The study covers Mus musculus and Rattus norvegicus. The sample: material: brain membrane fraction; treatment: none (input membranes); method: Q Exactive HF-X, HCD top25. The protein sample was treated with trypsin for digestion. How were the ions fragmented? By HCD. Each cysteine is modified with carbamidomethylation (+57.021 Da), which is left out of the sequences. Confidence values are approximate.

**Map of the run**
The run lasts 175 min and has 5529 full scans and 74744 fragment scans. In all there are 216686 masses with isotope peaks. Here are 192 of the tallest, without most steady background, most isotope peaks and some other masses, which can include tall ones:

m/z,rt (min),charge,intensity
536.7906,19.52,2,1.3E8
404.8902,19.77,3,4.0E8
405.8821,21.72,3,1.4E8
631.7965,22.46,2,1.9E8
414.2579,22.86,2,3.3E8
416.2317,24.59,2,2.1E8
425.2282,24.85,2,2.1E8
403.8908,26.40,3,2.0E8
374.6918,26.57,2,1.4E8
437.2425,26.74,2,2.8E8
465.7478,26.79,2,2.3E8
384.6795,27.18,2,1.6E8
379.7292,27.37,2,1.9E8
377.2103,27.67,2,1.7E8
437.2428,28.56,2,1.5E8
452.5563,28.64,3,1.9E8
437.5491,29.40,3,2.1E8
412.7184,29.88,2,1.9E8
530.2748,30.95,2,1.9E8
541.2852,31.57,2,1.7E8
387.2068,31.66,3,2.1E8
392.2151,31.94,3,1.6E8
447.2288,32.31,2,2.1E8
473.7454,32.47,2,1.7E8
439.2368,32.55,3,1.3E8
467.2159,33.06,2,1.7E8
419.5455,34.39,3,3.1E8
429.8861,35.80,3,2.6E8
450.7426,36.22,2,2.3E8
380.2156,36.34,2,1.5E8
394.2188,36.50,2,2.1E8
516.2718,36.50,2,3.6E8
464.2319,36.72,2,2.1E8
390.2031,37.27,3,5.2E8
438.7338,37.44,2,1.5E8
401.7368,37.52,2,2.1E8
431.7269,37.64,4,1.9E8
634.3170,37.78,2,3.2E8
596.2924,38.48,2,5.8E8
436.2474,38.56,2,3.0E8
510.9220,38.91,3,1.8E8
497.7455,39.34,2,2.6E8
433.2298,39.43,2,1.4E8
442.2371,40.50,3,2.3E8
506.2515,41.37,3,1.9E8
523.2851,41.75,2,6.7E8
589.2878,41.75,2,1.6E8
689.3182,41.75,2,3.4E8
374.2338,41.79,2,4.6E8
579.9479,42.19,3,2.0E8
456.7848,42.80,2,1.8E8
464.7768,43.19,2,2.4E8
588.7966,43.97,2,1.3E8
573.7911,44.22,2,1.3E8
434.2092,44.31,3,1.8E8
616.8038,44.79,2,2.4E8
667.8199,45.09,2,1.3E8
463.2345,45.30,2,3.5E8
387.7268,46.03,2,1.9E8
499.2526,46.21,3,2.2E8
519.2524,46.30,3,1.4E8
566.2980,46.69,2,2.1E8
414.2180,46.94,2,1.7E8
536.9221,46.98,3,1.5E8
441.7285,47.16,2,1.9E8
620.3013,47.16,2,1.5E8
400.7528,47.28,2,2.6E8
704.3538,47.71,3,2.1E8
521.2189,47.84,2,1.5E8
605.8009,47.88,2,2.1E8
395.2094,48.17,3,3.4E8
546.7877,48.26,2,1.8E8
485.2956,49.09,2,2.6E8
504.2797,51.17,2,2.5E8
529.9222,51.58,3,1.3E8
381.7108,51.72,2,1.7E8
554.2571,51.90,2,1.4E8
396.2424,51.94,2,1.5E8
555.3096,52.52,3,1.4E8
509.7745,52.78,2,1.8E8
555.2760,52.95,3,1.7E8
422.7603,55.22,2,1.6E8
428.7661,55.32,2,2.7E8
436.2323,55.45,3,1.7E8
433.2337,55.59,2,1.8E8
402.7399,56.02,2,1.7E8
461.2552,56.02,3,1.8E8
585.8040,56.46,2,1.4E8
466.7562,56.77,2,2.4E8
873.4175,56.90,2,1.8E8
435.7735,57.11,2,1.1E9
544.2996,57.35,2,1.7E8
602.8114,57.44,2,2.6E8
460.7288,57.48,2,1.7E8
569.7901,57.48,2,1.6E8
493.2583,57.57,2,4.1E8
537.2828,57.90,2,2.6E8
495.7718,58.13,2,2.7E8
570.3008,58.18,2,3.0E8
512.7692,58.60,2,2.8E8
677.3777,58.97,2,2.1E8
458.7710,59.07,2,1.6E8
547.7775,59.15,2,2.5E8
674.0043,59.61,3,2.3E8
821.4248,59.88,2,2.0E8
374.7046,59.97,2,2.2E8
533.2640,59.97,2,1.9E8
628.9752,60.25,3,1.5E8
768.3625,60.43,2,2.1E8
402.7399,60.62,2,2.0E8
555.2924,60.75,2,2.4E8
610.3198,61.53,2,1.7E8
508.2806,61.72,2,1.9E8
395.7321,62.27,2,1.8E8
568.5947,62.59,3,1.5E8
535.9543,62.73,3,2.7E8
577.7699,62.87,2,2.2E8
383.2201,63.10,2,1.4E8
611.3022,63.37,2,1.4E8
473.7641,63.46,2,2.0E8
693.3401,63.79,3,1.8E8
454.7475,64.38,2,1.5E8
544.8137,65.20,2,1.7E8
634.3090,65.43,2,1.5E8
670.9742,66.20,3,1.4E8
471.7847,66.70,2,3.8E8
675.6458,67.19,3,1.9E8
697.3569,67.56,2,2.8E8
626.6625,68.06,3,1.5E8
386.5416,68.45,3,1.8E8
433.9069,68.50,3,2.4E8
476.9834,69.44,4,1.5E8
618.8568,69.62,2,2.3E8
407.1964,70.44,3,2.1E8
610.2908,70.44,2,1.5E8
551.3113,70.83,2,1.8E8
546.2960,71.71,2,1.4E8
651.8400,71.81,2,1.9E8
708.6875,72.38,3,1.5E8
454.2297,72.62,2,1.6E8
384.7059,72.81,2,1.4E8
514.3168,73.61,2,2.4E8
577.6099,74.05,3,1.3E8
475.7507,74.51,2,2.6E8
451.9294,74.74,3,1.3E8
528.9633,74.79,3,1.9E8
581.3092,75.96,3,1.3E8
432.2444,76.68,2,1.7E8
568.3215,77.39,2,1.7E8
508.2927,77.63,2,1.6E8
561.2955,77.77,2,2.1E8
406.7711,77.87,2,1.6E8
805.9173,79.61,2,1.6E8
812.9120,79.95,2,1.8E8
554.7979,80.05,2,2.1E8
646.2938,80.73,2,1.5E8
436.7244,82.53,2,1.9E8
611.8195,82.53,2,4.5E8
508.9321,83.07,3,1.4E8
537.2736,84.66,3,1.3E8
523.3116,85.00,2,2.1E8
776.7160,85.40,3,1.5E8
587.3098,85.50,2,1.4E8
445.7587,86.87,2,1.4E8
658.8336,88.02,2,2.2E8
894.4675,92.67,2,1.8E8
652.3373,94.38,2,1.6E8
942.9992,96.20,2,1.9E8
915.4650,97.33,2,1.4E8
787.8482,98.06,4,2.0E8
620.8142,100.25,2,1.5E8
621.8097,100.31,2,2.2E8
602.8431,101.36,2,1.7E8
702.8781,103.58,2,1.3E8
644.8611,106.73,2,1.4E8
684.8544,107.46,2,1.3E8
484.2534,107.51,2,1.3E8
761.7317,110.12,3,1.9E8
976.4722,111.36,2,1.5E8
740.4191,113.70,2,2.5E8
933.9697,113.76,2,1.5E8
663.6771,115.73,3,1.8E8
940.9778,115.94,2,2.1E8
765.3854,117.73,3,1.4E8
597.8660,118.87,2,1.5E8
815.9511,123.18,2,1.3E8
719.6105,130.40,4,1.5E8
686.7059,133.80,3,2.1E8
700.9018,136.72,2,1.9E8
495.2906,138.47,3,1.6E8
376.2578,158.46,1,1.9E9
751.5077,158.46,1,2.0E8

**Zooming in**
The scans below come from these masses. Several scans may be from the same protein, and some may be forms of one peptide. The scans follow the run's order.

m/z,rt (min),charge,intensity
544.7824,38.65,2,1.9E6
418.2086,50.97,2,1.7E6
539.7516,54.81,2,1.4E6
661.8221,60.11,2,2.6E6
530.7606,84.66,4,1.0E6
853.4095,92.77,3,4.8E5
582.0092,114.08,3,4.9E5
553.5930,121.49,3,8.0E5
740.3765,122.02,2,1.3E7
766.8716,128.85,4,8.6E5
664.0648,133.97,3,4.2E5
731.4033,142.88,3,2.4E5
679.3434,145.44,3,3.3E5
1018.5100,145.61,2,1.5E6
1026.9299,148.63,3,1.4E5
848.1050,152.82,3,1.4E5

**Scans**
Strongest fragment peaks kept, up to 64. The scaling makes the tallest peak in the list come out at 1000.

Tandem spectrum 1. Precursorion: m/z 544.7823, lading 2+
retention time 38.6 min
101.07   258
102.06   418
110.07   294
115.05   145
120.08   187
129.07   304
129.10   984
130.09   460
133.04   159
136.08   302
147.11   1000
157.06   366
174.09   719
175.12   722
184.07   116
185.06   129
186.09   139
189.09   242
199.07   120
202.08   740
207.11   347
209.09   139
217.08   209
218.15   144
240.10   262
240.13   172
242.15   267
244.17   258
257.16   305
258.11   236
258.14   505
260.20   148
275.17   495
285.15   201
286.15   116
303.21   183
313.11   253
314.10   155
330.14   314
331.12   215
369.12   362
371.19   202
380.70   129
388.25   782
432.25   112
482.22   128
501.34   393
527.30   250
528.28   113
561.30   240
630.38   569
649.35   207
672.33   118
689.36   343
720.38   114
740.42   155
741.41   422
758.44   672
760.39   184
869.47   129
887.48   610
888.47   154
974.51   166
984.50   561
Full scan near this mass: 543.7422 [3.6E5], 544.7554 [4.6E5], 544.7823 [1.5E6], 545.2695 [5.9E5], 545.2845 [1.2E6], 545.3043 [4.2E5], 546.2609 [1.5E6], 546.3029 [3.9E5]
Proposed peptide: NSEQEILQK
Probability: 0.99
Source protein: Neuroblastoma amplified sequence (Nbas, E9Q411)
Fragment annotation: 101.07 = imm(Q); 102.06 = imm(E); 129.10 = y(1)-H2O+; 130.09 = y(1)-NH3+; 147.11 = y(1)+; 174.09 = a(2)+; 184.07 = b(2)-H2O+; 185.06 = b(2)-NH3+; 189.09 = int(SE-CO); 199.07 = int(SE-H2O); 202.08 = b(2)+; 217.08 = int(SE); 240.10 = int(EQ-H2O); 242.15 = int(LQ); 257.16 = y(2)-H2O+; 258.11 = int(EQ); 258.14 = y(2)-NH3+; 275.17 = y(2)+; 313.11 = b(3)-H2O+; 314.10 = b(3)-NH3+; 331.12 = b(3)+; 371.19 = int(QEI); 388.25 = y(3)+; 501.34 = y(4)+; 630.38 = y(5)+; 740.42 = y(6)-H2O+; 741.41 = y(6)-NH3+; 758.44 = y(6)+; 869.47 = y(7)-H2O+; 887.48 = y(7)+; 974.51 = y(8)+

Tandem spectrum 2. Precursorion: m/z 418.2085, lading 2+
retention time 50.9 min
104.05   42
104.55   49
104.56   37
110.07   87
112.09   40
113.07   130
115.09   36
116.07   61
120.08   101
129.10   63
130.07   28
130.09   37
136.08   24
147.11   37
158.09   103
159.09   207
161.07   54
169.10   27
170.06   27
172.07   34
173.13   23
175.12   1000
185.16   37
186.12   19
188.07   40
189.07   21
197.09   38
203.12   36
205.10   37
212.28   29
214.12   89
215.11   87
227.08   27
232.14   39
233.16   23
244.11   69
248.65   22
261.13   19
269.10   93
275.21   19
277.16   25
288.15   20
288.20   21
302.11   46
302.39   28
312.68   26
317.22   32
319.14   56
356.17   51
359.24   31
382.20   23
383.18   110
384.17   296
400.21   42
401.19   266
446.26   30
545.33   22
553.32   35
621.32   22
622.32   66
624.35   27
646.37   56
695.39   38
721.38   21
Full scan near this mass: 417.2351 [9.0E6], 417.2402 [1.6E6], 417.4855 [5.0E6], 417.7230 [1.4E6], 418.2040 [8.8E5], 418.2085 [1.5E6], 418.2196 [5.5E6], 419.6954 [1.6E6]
Proposed peptide: no confident match

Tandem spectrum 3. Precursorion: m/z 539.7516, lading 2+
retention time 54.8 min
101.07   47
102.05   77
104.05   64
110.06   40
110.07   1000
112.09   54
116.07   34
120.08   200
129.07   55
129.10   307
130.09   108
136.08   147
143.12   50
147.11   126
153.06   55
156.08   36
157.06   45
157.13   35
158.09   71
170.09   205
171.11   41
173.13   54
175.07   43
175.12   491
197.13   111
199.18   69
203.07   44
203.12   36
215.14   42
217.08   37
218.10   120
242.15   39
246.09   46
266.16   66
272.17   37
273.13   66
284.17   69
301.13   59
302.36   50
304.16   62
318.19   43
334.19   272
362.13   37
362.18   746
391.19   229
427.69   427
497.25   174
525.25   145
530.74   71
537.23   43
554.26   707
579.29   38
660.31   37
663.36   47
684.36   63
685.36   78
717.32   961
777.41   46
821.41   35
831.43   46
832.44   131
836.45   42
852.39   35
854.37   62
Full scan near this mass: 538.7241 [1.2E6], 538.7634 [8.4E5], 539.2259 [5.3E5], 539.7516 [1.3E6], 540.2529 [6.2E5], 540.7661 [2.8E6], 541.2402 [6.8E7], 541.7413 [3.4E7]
Proposed peptide: (pyro)-QLHYYSER
Probability: 0.99
Source protein: Neuroblastoma amplified sequence (Nbas, E9Q411)
Fragment annotation: 101.07 = imm(Q); 102.05 = imm(E); 110.07 = imm(H); 112.09 = imm(R-NH3); 136.08 = imm(Y); 158.09 = y(1)-NH3+; 175.12 = y(1)+; 197.13 = a(2)+; 217.08 = int(SE); 273.13 = int(HY-CO); 301.13 = int(HY); 304.16 = y(2)+; 334.19 = a(3)+; 362.18 = b(3)+; 391.19 = y(3)+; 427.69 = y(6)++; 497.25 = a(4)+; 525.25 = b(4)+; 530.74 = precursor-H2O++; 537.23 = y(4)-NH3+; 554.26 = y(4)+; 717.32 = y(5)+; 854.37 = y(6)+

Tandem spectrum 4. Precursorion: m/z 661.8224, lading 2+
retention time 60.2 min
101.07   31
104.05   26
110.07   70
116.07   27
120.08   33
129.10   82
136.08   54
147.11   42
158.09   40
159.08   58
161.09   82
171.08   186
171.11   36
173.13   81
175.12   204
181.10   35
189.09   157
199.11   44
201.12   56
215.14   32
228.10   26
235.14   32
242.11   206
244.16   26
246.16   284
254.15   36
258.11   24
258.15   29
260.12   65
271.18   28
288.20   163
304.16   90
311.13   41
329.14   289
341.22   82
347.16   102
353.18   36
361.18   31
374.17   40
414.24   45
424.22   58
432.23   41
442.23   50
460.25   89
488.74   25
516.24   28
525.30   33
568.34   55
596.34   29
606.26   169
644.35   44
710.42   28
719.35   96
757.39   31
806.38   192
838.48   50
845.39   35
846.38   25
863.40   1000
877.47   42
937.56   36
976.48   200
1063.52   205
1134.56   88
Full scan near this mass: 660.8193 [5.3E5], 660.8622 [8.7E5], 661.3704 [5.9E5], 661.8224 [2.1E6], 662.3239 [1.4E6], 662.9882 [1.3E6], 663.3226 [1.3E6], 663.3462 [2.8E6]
Proposed peptide: unknown

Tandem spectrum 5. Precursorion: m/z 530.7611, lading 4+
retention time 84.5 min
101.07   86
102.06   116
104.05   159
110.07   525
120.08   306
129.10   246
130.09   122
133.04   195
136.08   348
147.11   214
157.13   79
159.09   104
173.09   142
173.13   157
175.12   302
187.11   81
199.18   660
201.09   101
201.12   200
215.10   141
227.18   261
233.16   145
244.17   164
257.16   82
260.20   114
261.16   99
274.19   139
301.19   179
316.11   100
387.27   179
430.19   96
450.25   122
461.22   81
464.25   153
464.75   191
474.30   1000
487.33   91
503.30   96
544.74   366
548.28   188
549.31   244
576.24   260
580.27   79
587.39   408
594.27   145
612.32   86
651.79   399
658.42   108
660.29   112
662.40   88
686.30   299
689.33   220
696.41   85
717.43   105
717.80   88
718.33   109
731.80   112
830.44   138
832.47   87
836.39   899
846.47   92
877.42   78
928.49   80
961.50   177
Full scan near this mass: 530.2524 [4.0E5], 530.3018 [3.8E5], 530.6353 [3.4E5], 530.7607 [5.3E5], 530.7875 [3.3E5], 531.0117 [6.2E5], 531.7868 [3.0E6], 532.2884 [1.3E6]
Proposed peptide: AEDIEHHAGQVDCALSLVR
Probability: 0.99
Source protein: Neuroblastoma amplified sequence (Nbas, E9Q411)
Fragment annotation: 101.07 = imm(Q); 102.06 = imm(E); 110.07 = imm(H); 133.04 = imm(C(cam)); 173.09 = a(2)+; 175.12 = y(1)+; 201.09 = b(2)+; 257.16 = y(2)-NH3+; 274.19 = y(2)+; 316.11 = b(3)+; 387.27 = y(3)+; 474.30 = y(4)+; 544.74 = b(10)++; 587.39 = y(5)+; 594.27 = b(11)++; 651.79 = b(12)++; 658.42 = y(6)+; 731.80 = b(13)++

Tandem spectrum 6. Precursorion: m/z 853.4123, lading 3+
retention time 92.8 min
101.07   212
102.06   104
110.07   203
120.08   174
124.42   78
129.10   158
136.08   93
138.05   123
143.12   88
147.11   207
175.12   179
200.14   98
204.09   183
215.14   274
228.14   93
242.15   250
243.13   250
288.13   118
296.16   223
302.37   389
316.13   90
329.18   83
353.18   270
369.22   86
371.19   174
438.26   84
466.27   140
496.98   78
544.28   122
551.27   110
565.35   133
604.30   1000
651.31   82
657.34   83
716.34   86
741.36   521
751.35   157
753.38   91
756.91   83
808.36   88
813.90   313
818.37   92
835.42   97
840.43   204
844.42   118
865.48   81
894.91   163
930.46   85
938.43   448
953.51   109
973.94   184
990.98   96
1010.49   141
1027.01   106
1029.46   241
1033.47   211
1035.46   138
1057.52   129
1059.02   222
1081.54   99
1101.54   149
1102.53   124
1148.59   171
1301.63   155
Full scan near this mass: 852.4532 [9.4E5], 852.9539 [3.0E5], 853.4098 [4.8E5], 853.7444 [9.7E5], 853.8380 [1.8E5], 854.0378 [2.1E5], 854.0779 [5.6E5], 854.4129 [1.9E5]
Proposed peptide: ELAGLQASGTEAEAENFVHPTGSSR
Probability: 0.99
Source protein: Muscarinic acetylcholine receptor M3 (Chrm3, Q9ERZ3)
Fragment annotation: 101.07 = imm(Q); 102.06 = a(1)+; 110.07 = imm(H); 120.08 = imm(F); 175.12 = y(1)+; 215.14 = a(2)+; 242.15 = int(LQ); 243.13 = b(2)+; 296.16 = b(3)-H2O+; 353.18 = b(4)-H2O+; 371.19 = b(4)+; 466.27 = b(5)-H2O+; 551.27 = y(10)++; 604.30 = y(6)+; 651.31 = y(12)++; 741.36 = y(7)+; 751.35 = y(14)++; 753.38 = b(8)-NH3+; 840.43 = y(8)+; 894.91 = y(17)++; 938.43 = y(18)++; 973.94 = y(19)++; 1029.46 = y(20)-NH3++; 1057.52 = b(11)+; 1101.54 = y(10)+; 1102.53 = y(10)+ isotope; 1301.63 = y(12)+

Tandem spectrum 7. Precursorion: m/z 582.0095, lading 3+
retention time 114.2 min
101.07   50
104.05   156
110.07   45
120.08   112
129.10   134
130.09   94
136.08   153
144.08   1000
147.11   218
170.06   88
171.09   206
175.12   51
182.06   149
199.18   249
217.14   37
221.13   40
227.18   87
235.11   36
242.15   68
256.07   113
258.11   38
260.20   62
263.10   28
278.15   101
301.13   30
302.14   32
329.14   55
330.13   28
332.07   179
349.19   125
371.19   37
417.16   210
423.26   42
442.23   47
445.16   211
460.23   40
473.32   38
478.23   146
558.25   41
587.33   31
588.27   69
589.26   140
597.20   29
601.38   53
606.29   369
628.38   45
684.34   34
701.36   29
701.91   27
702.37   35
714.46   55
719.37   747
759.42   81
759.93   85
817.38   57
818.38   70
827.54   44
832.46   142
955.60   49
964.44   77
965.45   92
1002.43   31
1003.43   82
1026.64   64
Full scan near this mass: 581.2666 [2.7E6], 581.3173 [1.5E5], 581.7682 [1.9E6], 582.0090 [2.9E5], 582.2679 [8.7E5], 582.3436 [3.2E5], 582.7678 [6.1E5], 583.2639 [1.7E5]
Proposed peptide: LLDFTQAQLLQGLRK
Probability: 0.99
Source protein: Neuroblastoma amplified sequence (Nbas, E9Q411)
Fragment annotation: 101.07 = imm(Q); 120.08 = imm(F); 129.10 = y(1)-H2O+; 130.09 = y(1)-NH3+; 147.11 = y(1)+; 199.18 = a(2)+; 227.18 = b(2)+; 601.38 = y(5)+; 628.38 = y(11)++; 701.91 = y(12)++; 714.46 = y(6)+; 759.42 = y(13)++; 759.93 = y(13)++ isotope; 827.54 = y(7)+; 955.60 = y(8)+; 1026.64 = y(9)+

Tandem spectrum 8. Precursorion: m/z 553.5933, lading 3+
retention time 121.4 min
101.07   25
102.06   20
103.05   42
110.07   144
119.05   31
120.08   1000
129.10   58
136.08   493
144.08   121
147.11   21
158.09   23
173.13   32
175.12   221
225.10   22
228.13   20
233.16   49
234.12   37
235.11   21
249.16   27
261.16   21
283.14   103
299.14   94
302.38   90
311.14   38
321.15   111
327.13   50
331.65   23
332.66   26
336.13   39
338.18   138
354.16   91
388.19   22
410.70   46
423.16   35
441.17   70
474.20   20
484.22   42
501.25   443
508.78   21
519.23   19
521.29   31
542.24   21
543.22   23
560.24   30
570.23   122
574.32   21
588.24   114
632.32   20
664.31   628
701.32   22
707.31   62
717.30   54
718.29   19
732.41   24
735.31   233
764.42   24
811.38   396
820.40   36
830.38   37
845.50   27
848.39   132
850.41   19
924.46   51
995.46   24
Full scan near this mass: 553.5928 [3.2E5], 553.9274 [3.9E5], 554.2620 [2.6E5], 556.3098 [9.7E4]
Proposed peptide: SEHSFFLFYYYR
Probability: 0.99
Source protein: Solute carrier family 4 (anion exchanger), member 4 (Slc4a4, A0A571BE55)
Fragment annotation: 102.06 = imm(E); 110.07 = imm(H); 120.08 = imm(F); 136.08 = imm(Y); 158.09 = y(1)-NH3+; 175.12 = y(1)+; 225.10 = int(HS); 233.16 = int(FL-CO); 261.16 = int(FL); 283.14 = int(FY-CO); 299.14 = int(YY-CO); 311.14 = int(FY); 321.15 = y(2)-NH3+; 327.13 = int(YY); 332.66 = y(4)++; 336.13 = b(3)-H2O+; 338.18 = y(2)+; 423.16 = b(4)-H2O+; 441.17 = b(4)+; 474.20 = int(FYY); 484.22 = y(3)-NH3+; 501.25 = y(3)+; 519.23 = int(HSFF); 560.24 = a(5)+; 570.23 = b(5)-H2O+; 588.24 = b(5)+; 664.31 = y(4)+; 707.31 = a(6)+; 717.30 = b(6)-H2O+; 735.31 = b(6)+; 811.38 = y(5)+; 820.40 = a(7)+; 830.38 = b(7)-H2O+; 848.39 = b(7)+; 924.46 = y(6)+; 995.46 = b(8)+

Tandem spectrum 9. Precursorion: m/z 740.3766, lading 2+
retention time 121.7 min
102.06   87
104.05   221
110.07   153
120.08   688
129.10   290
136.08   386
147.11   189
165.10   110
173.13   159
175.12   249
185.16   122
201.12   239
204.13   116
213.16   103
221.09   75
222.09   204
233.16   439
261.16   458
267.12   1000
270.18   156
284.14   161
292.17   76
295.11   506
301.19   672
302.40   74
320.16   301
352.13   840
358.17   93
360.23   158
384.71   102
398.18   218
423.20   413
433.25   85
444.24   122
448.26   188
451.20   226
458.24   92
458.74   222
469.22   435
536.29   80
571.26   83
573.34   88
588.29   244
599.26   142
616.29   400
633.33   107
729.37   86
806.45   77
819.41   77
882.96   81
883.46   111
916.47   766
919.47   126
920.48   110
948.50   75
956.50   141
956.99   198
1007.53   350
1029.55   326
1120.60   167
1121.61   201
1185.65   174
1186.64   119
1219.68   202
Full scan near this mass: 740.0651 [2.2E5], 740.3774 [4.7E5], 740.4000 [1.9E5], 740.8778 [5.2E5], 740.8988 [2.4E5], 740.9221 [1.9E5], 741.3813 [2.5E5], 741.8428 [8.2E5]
Proposed peptide: MYGVLPWNAFPGK
Probability: 0.99
Source protein: Myelin proteolipid protein (Plp1, P60202)
Fragment annotation: 104.05 = imm(M); 120.08 = imm(F); 129.10 = y(1)-H2O+; 136.08 = imm(Y); 147.11 = y(1)+; 185.16 = int(VL-CO); 204.13 = y(2)+; 213.16 = int(VL); 221.09 = int(YG); 267.12 = a(2)+; 270.18 = int(GVL); 284.14 = int(PW); 295.11 = b(2)+; 301.19 = y(3)+; 320.16 = int(YGV); 352.13 = b(3)+; 398.18 = int(PWN); 423.20 = a(4)+; 433.25 = int(YGVL); 448.26 = y(4)+; 451.20 = b(4)+; 458.74 = y(8)++; 469.22 = int(PWNA); 616.29 = int(PWNAF); 633.33 = y(6)+; 819.41 = y(7)+; 916.47 = y(8)+; 1029.55 = y(9)+

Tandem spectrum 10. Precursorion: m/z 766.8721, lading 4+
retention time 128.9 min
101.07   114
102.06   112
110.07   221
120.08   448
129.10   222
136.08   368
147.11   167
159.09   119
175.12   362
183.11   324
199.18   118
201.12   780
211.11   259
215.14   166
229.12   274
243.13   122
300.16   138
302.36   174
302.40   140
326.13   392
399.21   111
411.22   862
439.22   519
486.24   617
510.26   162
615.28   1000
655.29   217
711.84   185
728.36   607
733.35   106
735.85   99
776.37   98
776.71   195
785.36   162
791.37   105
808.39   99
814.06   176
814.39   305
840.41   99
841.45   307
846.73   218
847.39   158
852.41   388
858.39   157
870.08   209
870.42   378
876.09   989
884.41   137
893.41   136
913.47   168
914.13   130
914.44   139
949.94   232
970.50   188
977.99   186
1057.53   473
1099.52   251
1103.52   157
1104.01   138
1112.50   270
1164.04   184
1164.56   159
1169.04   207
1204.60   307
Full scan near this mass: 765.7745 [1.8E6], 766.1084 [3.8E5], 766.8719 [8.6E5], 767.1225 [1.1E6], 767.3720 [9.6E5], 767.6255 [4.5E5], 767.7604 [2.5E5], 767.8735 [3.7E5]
Proposed peptide: (pyro)-QVDIADIENEENRHTLFSELLESSHR
Probability: 0.99
Source protein: Neuroblastoma amplified sequence (Nbas, E9Q411)
Fragment annotation: 101.07 = imm(Q); 102.06 = imm(E); 110.07 = imm(H); 120.08 = imm(F); 175.12 = y(1)+; 183.11 = a(2)+; 201.12 = int(DI-CO); 211.11 = b(2)+; 215.14 = int(TL); 229.12 = int(DI); 243.13 = int(IE); 300.16 = int(DIA); 326.13 = b(3)+; 399.21 = y(3)+; 411.22 = a(4)+; 439.22 = b(4)+; 486.24 = y(4)+; 510.26 = b(5)+; 615.28 = y(5)+; 728.36 = y(6)+; 733.35 = y(18)+++; 776.37 = y(19)+++; 776.71 = y(19)+++ isotope; 814.06 = y(20)+++; 814.39 = y(20)+++ isotope; 841.45 = y(7)+; 852.41 = y(21)+++; 876.09 = y(22)+++; 913.47 = y(15)++; 970.50 = y(8)+; 977.99 = y(16)++; 1057.53 = y(9)+; 1099.52 = y(18)++; 1103.52 = b(19)-H2O++; 1104.01 = b(19)-NH3++; 1112.50 = b(19)++; 1164.04 = y(19)++; 1164.56 = y(19)++ isotope; 1169.04 = b(20)++; 1204.60 = y(10)+

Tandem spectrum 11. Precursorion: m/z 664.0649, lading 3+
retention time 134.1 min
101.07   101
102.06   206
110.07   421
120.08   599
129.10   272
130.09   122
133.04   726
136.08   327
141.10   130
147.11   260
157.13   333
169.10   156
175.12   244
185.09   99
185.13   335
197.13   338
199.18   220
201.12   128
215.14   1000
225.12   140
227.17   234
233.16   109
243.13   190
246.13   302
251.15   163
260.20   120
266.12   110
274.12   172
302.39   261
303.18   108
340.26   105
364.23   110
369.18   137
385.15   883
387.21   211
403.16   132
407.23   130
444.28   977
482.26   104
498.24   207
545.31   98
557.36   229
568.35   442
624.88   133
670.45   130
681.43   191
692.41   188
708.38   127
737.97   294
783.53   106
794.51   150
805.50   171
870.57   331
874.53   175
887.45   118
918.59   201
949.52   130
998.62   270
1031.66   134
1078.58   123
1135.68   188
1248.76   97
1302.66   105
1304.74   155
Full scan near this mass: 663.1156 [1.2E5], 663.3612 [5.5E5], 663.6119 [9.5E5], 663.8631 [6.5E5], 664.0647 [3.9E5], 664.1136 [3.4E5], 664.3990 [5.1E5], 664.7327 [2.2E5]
Proposed peptide: ELCLLLLHQSLLLPSLK
Probability: 0.99
Source protein: Neuroblastoma amplified sequence (Nbas, E9Q411)
Fragment annotation: 101.07 = imm(Q); 102.06 = a(1)+; 110.07 = imm(H); 129.10 = y(1)-H2O+; 130.09 = y(1)-NH3+; 133.04 = imm(C(cam)); 147.11 = y(1)+; 185.09 = int(PS); 199.18 = int(LL-CO); 201.12 = int(SL); 215.14 = a(2)+; 225.12 = b(2)-H2O+; 227.17 = int(LL); 243.13 = b(2)+; 246.13 = int(LC-CO); 251.15 = int(LH); 260.20 = y(2)+; 266.12 = int(HQ); 274.12 = int(LC); 340.26 = int(LLL); 364.23 = int(LLH); 385.15 = b(3)-H2O+; 387.21 = int(LCL); 403.16 = b(3)+; 444.28 = y(4)+; 498.24 = b(4)-H2O+; 557.36 = y(5)+; 568.35 = y(10)++; 624.88 = y(11)++; 670.45 = y(6)+; 681.43 = y(12)++; 737.97 = y(13)++; 783.53 = y(7)+; 794.51 = y(14)++; 870.57 = y(8)+; 874.53 = y(15)++; 998.62 = y(9)+; 1135.68 = y(10)+; 1248.76 = y(11)+

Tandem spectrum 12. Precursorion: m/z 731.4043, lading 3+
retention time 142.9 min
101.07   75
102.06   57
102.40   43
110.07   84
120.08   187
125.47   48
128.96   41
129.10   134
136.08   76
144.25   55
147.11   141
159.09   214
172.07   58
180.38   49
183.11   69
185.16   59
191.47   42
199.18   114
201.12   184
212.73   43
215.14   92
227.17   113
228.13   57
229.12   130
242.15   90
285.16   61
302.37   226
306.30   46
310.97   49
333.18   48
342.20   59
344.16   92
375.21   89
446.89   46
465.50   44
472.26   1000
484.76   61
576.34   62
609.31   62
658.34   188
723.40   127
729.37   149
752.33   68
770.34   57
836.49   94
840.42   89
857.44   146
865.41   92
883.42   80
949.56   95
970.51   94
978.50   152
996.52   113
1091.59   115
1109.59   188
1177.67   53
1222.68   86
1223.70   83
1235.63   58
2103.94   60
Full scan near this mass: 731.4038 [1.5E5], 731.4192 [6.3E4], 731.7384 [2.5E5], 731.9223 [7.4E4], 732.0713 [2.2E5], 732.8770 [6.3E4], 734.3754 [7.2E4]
Proposed peptide: EVEFQHLILLLQAWPPMK
Probability: 0.99
Source protein: Neuroblastoma amplified sequence (Nbas, E9Q411)
Fragment annotation: 101.07 = imm(Q); 102.06 = a(1)+; 110.07 = imm(H); 120.08 = imm(F); 129.10 = y(1)-H2O+; 147.11 = y(1)+; 159.09 = imm(W); 199.18 = int(LI-CO); 201.12 = a(2)+; 227.17 = int(LI); 229.12 = b(2)+; 242.15 = int(LQ); 375.21 = y(3)+; 472.26 = y(4)+; 658.34 = y(5)+; 723.40 = b(12)-H2O++; 729.37 = y(6)+; 752.33 = b(6)-H2O+; 770.34 = b(6)+; 840.42 = y(7)-NH3+; 857.44 = y(7)+; 865.41 = b(7)-H2O+; 883.42 = b(7)+; 970.51 = y(8)+; 978.50 = b(8)-H2O+; 996.52 = b(8)+; 1091.59 = b(9)-H2O+; 1109.59 = b(9)+; 1222.68 = b(10)+; 1223.70 = b(10)+ isotope

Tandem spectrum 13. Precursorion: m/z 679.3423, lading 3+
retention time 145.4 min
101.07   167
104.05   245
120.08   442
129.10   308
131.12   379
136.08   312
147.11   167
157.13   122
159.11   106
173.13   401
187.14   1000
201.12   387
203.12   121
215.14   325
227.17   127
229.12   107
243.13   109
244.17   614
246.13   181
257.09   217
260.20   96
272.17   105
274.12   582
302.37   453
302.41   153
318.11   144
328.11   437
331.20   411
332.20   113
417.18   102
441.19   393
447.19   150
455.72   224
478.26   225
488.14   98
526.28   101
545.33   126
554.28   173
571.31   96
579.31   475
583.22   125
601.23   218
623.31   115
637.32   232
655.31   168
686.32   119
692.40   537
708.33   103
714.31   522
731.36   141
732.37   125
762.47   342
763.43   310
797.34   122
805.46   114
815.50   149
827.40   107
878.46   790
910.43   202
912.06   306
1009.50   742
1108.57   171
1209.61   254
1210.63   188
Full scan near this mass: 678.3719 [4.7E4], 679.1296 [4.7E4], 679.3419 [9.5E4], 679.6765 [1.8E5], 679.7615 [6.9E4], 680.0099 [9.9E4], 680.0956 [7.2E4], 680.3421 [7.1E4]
Proposed peptide: LCPDDLITVMDAITFSPK
Probability: 0.99
Source protein: Neuroblastoma amplified sequence (Nbas, E9Q411)
Fragment annotation: 104.05 = imm(M); 120.08 = imm(F); 129.10 = y(1)-H2O+; 147.11 = y(1)+; 173.13 = int(TV-CO); 187.14 = int(IT-CO); 201.12 = int(TV); 215.14 = int(IT); 227.17 = int(LI); 229.12 = int(DL); 244.17 = y(2)+; 246.13 = a(2)+; 274.12 = b(2)+; 318.11 = int(MDA); 328.11 = int(PDD); 331.20 = y(3)+; 332.20 = y(3)+ isotope; 417.18 = int(VMDA); 441.19 = int(PDDL); 447.19 = int(TVMD); 478.26 = y(4)+; 488.14 = int(CPDD); 554.28 = int(PDDLI); 579.31 = y(5)+; 583.22 = b(5)-H2O+; 601.23 = b(5)+; 686.32 = a(6)+; 692.40 = y(6)+; 714.31 = b(6)+; 763.43 = y(7)+; 827.40 = b(7)+; 878.46 = y(8)+; 910.43 = b(8)-H2O+; 1009.50 = y(9)+; 1108.57 = y(10)+; 1209.61 = y(11)+; 1210.63 = y(11)+ isotope

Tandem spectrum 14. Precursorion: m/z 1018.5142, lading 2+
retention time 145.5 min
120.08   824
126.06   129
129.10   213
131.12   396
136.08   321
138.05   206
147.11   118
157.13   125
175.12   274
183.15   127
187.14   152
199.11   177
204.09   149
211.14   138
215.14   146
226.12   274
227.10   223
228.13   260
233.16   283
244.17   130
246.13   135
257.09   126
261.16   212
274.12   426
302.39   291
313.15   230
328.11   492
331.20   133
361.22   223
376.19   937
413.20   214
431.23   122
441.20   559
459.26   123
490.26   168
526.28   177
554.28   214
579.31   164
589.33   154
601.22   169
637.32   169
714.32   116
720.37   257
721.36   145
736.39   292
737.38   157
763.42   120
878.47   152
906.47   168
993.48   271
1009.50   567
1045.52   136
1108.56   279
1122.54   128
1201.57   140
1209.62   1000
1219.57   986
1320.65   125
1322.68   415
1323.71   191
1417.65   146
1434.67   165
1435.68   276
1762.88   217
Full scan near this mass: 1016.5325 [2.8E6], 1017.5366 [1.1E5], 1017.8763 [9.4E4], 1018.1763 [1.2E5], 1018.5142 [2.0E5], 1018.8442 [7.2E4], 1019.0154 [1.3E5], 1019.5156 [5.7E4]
Same neutral mass as scan 13, in a different charge state and at about the same time. The peaks in common include that scan's y(2)+, y(3)+, y(5)+, y(7)+, y(8)+, y(9)+, y(10)+ and y(11)+.
Proposed peptide: LCPDDLITVMDAITFSPK
Probability: 0.90
Source protein: Neuroblastoma amplified sequence (Nbas, E9Q411)
Fragment annotation: 120.08 = imm(F); 129.10 = y(1)-H2O+; 147.11 = y(1)+; 244.17 = y(2)+; 246.13 = a(2)+; 274.12 = b(2)+; 328.11 = int(PDD); 331.20 = y(3)+; 441.20 = int(PDDL); 554.28 = int(PDDLI); 579.31 = y(5)+; 601.22 = b(5)+; 714.32 = b(6)+; 763.42 = y(7)+; 878.47 = y(8)+; 1009.50 = y(9)+; 1108.56 = y(10)+; 1209.62 = y(11)+; 1322.68 = y(12)+; 1323.71 = y(12)+ isotope; 1762.88 = y(16)+
Another precursor seems to contribute: FLDMPQSPLFTLNLNTPESWMVESVR, charge 3, m/z 1017.84; its peaks: 175.12 = y(1)+; 261.16 = b(2)+; 361.22 = y(3)+; 376.19 = b(3)+; 490.26 = y(4)+; 589.33 = y(5)+; 720.37 = y(6)+; 993.48 = y(8)+; 1219.57 = y(10)+; 1434.67 = y(12)+

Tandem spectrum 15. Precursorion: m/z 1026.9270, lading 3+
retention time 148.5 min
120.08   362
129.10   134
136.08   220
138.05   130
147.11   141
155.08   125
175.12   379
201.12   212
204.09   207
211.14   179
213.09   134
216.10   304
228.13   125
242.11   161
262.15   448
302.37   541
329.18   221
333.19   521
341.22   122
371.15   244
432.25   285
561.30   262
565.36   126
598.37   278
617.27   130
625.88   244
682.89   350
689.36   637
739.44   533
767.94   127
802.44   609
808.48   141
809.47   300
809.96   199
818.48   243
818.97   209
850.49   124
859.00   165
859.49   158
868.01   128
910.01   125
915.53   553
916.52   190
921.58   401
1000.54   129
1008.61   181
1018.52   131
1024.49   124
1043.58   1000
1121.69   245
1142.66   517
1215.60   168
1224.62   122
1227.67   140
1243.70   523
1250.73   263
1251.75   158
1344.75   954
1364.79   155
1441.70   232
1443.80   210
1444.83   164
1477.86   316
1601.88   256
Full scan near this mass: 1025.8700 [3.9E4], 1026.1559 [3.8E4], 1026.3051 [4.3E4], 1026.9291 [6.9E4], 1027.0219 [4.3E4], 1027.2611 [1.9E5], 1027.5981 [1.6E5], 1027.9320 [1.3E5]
Proposed peptide: SQILRPLLSLENLGTVTTVQLLQEVASR
Probability: 0.99
Source protein: Alsin (Als2, Q920R0)
Fragment annotation: 175.12 = y(1)+; 201.12 = int(LS); 211.14 = int(PL); 216.10 = b(2)+; 228.13 = int(NL); 262.15 = y(2)+; 329.18 = b(3)+; 333.19 = y(3)+; 341.22 = int(VQL); 432.25 = y(4)+; 561.30 = y(5)+; 598.37 = b(5)+; 625.88 = b(11)++; 682.89 = b(12)++; 689.36 = y(6)+; 739.44 = b(13)++; 767.94 = b(14)++; 802.44 = y(7)+; 809.47 = b(15)-H2O++; 809.96 = b(15)-NH3++; 818.48 = b(15)++; 818.97 = b(15)++ isotope; 859.00 = b(16)-H2O++; 859.49 = b(16)-NH3++; 868.01 = b(16)++; 910.01 = b(17)-NH3++; 915.53 = y(8)+; 916.52 = y(8)+ isotope; 921.58 = b(8)+; 1008.61 = b(9)+; 1043.58 = y(9)+; 1121.69 = b(10)+; 1142.66 = y(10)+; 1243.70 = y(11)+; 1250.73 = b(11)+; 1251.75 = b(11)+ isotope; 1344.75 = y(12)+; 1364.79 = b(12)+; 1443.80 = y(13)+; 1477.86 = b(13)+; 1601.88 = y(15)+

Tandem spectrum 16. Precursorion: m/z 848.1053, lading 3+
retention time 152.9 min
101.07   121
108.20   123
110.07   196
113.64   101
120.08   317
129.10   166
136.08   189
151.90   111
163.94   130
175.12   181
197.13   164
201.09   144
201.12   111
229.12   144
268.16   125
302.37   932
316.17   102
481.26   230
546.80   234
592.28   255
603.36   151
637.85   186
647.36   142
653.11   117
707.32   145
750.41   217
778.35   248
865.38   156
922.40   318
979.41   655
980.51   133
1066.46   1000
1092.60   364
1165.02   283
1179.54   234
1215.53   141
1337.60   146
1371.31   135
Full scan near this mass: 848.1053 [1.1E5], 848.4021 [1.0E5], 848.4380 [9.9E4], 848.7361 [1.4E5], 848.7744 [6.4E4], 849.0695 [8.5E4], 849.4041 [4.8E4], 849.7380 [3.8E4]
Proposed peptide: DIVHTAITQIISALSGGSADLCGSR
Probability: 0.99
Source protein: Neuroblastoma amplified sequence (Nbas, E9Q411)
Fragment annotation: 101.07 = imm(Q); 110.07 = imm(H); 175.12 = y(1)+; 201.12 = a(2)+; 229.12 = b(2)+; 481.26 = b(9)-H2O++; 546.80 = b(10)++; 592.28 = y(5)+; 603.36 = b(11)++; 637.85 = b(12)-H2O++; 707.32 = y(6)+; 750.41 = b(7)+; 778.35 = y(7)+; 865.38 = y(8)+; 922.40 = y(9)+; 979.41 = y(10)+; 980.51 = y(20)-NH3++; 1066.46 = y(11)+; 1092.60 = b(10)+; 1179.54 = y(12)+; 1337.60 = y(14)+

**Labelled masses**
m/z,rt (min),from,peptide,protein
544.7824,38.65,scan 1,NSEQEILQK,Nbas
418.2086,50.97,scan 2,not assigned,-
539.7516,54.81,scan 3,(pyro)-QLHYYSER,Nbas
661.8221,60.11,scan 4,not assigned,-
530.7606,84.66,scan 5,AEDIEHHAGQVDCALSLVR,Nbas
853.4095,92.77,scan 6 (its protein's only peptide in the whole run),ELAGLQASGTEAEAENFVHPTGSSR,Chrm3 (rests on one peptide)
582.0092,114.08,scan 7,LLDFTQAQLLQGLRK,Nbas
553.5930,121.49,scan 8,SEHSFFLFYYYR,Slc4a4
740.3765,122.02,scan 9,MYGVLPWNAFPGK,Plp1
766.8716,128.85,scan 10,(pyro)-QVDIADIENEENRHTLFSELLESSHR,Nbas
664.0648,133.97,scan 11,ELCLLLLHQSLLLPSLK,Nbas
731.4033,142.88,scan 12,EVEFQHLILLLQAWPPMK,Nbas
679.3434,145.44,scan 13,LCPDDLITVMDAITFSPK,Nbas
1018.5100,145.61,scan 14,LCPDDLITVMDAITFSPK,Nbas
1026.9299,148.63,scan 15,SQILRPLLSLENLGTVTTVQLLQEVASR,Als2
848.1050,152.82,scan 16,DIVHTAITQIISALSGGSADLCGSR,Nbas

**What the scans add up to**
- Scans 1, 3, 5, 7, 10, 11, 12, 13, 14 and 16: 9 peptides of Neuroblastoma amplified sequence (Nbas, E9Q411). These scans cover residues 849-867, 1616-1638, 1872-1889, 1963-1971, 2020-2044, 2129-2172 and 2226-2242 of its 2356 residues.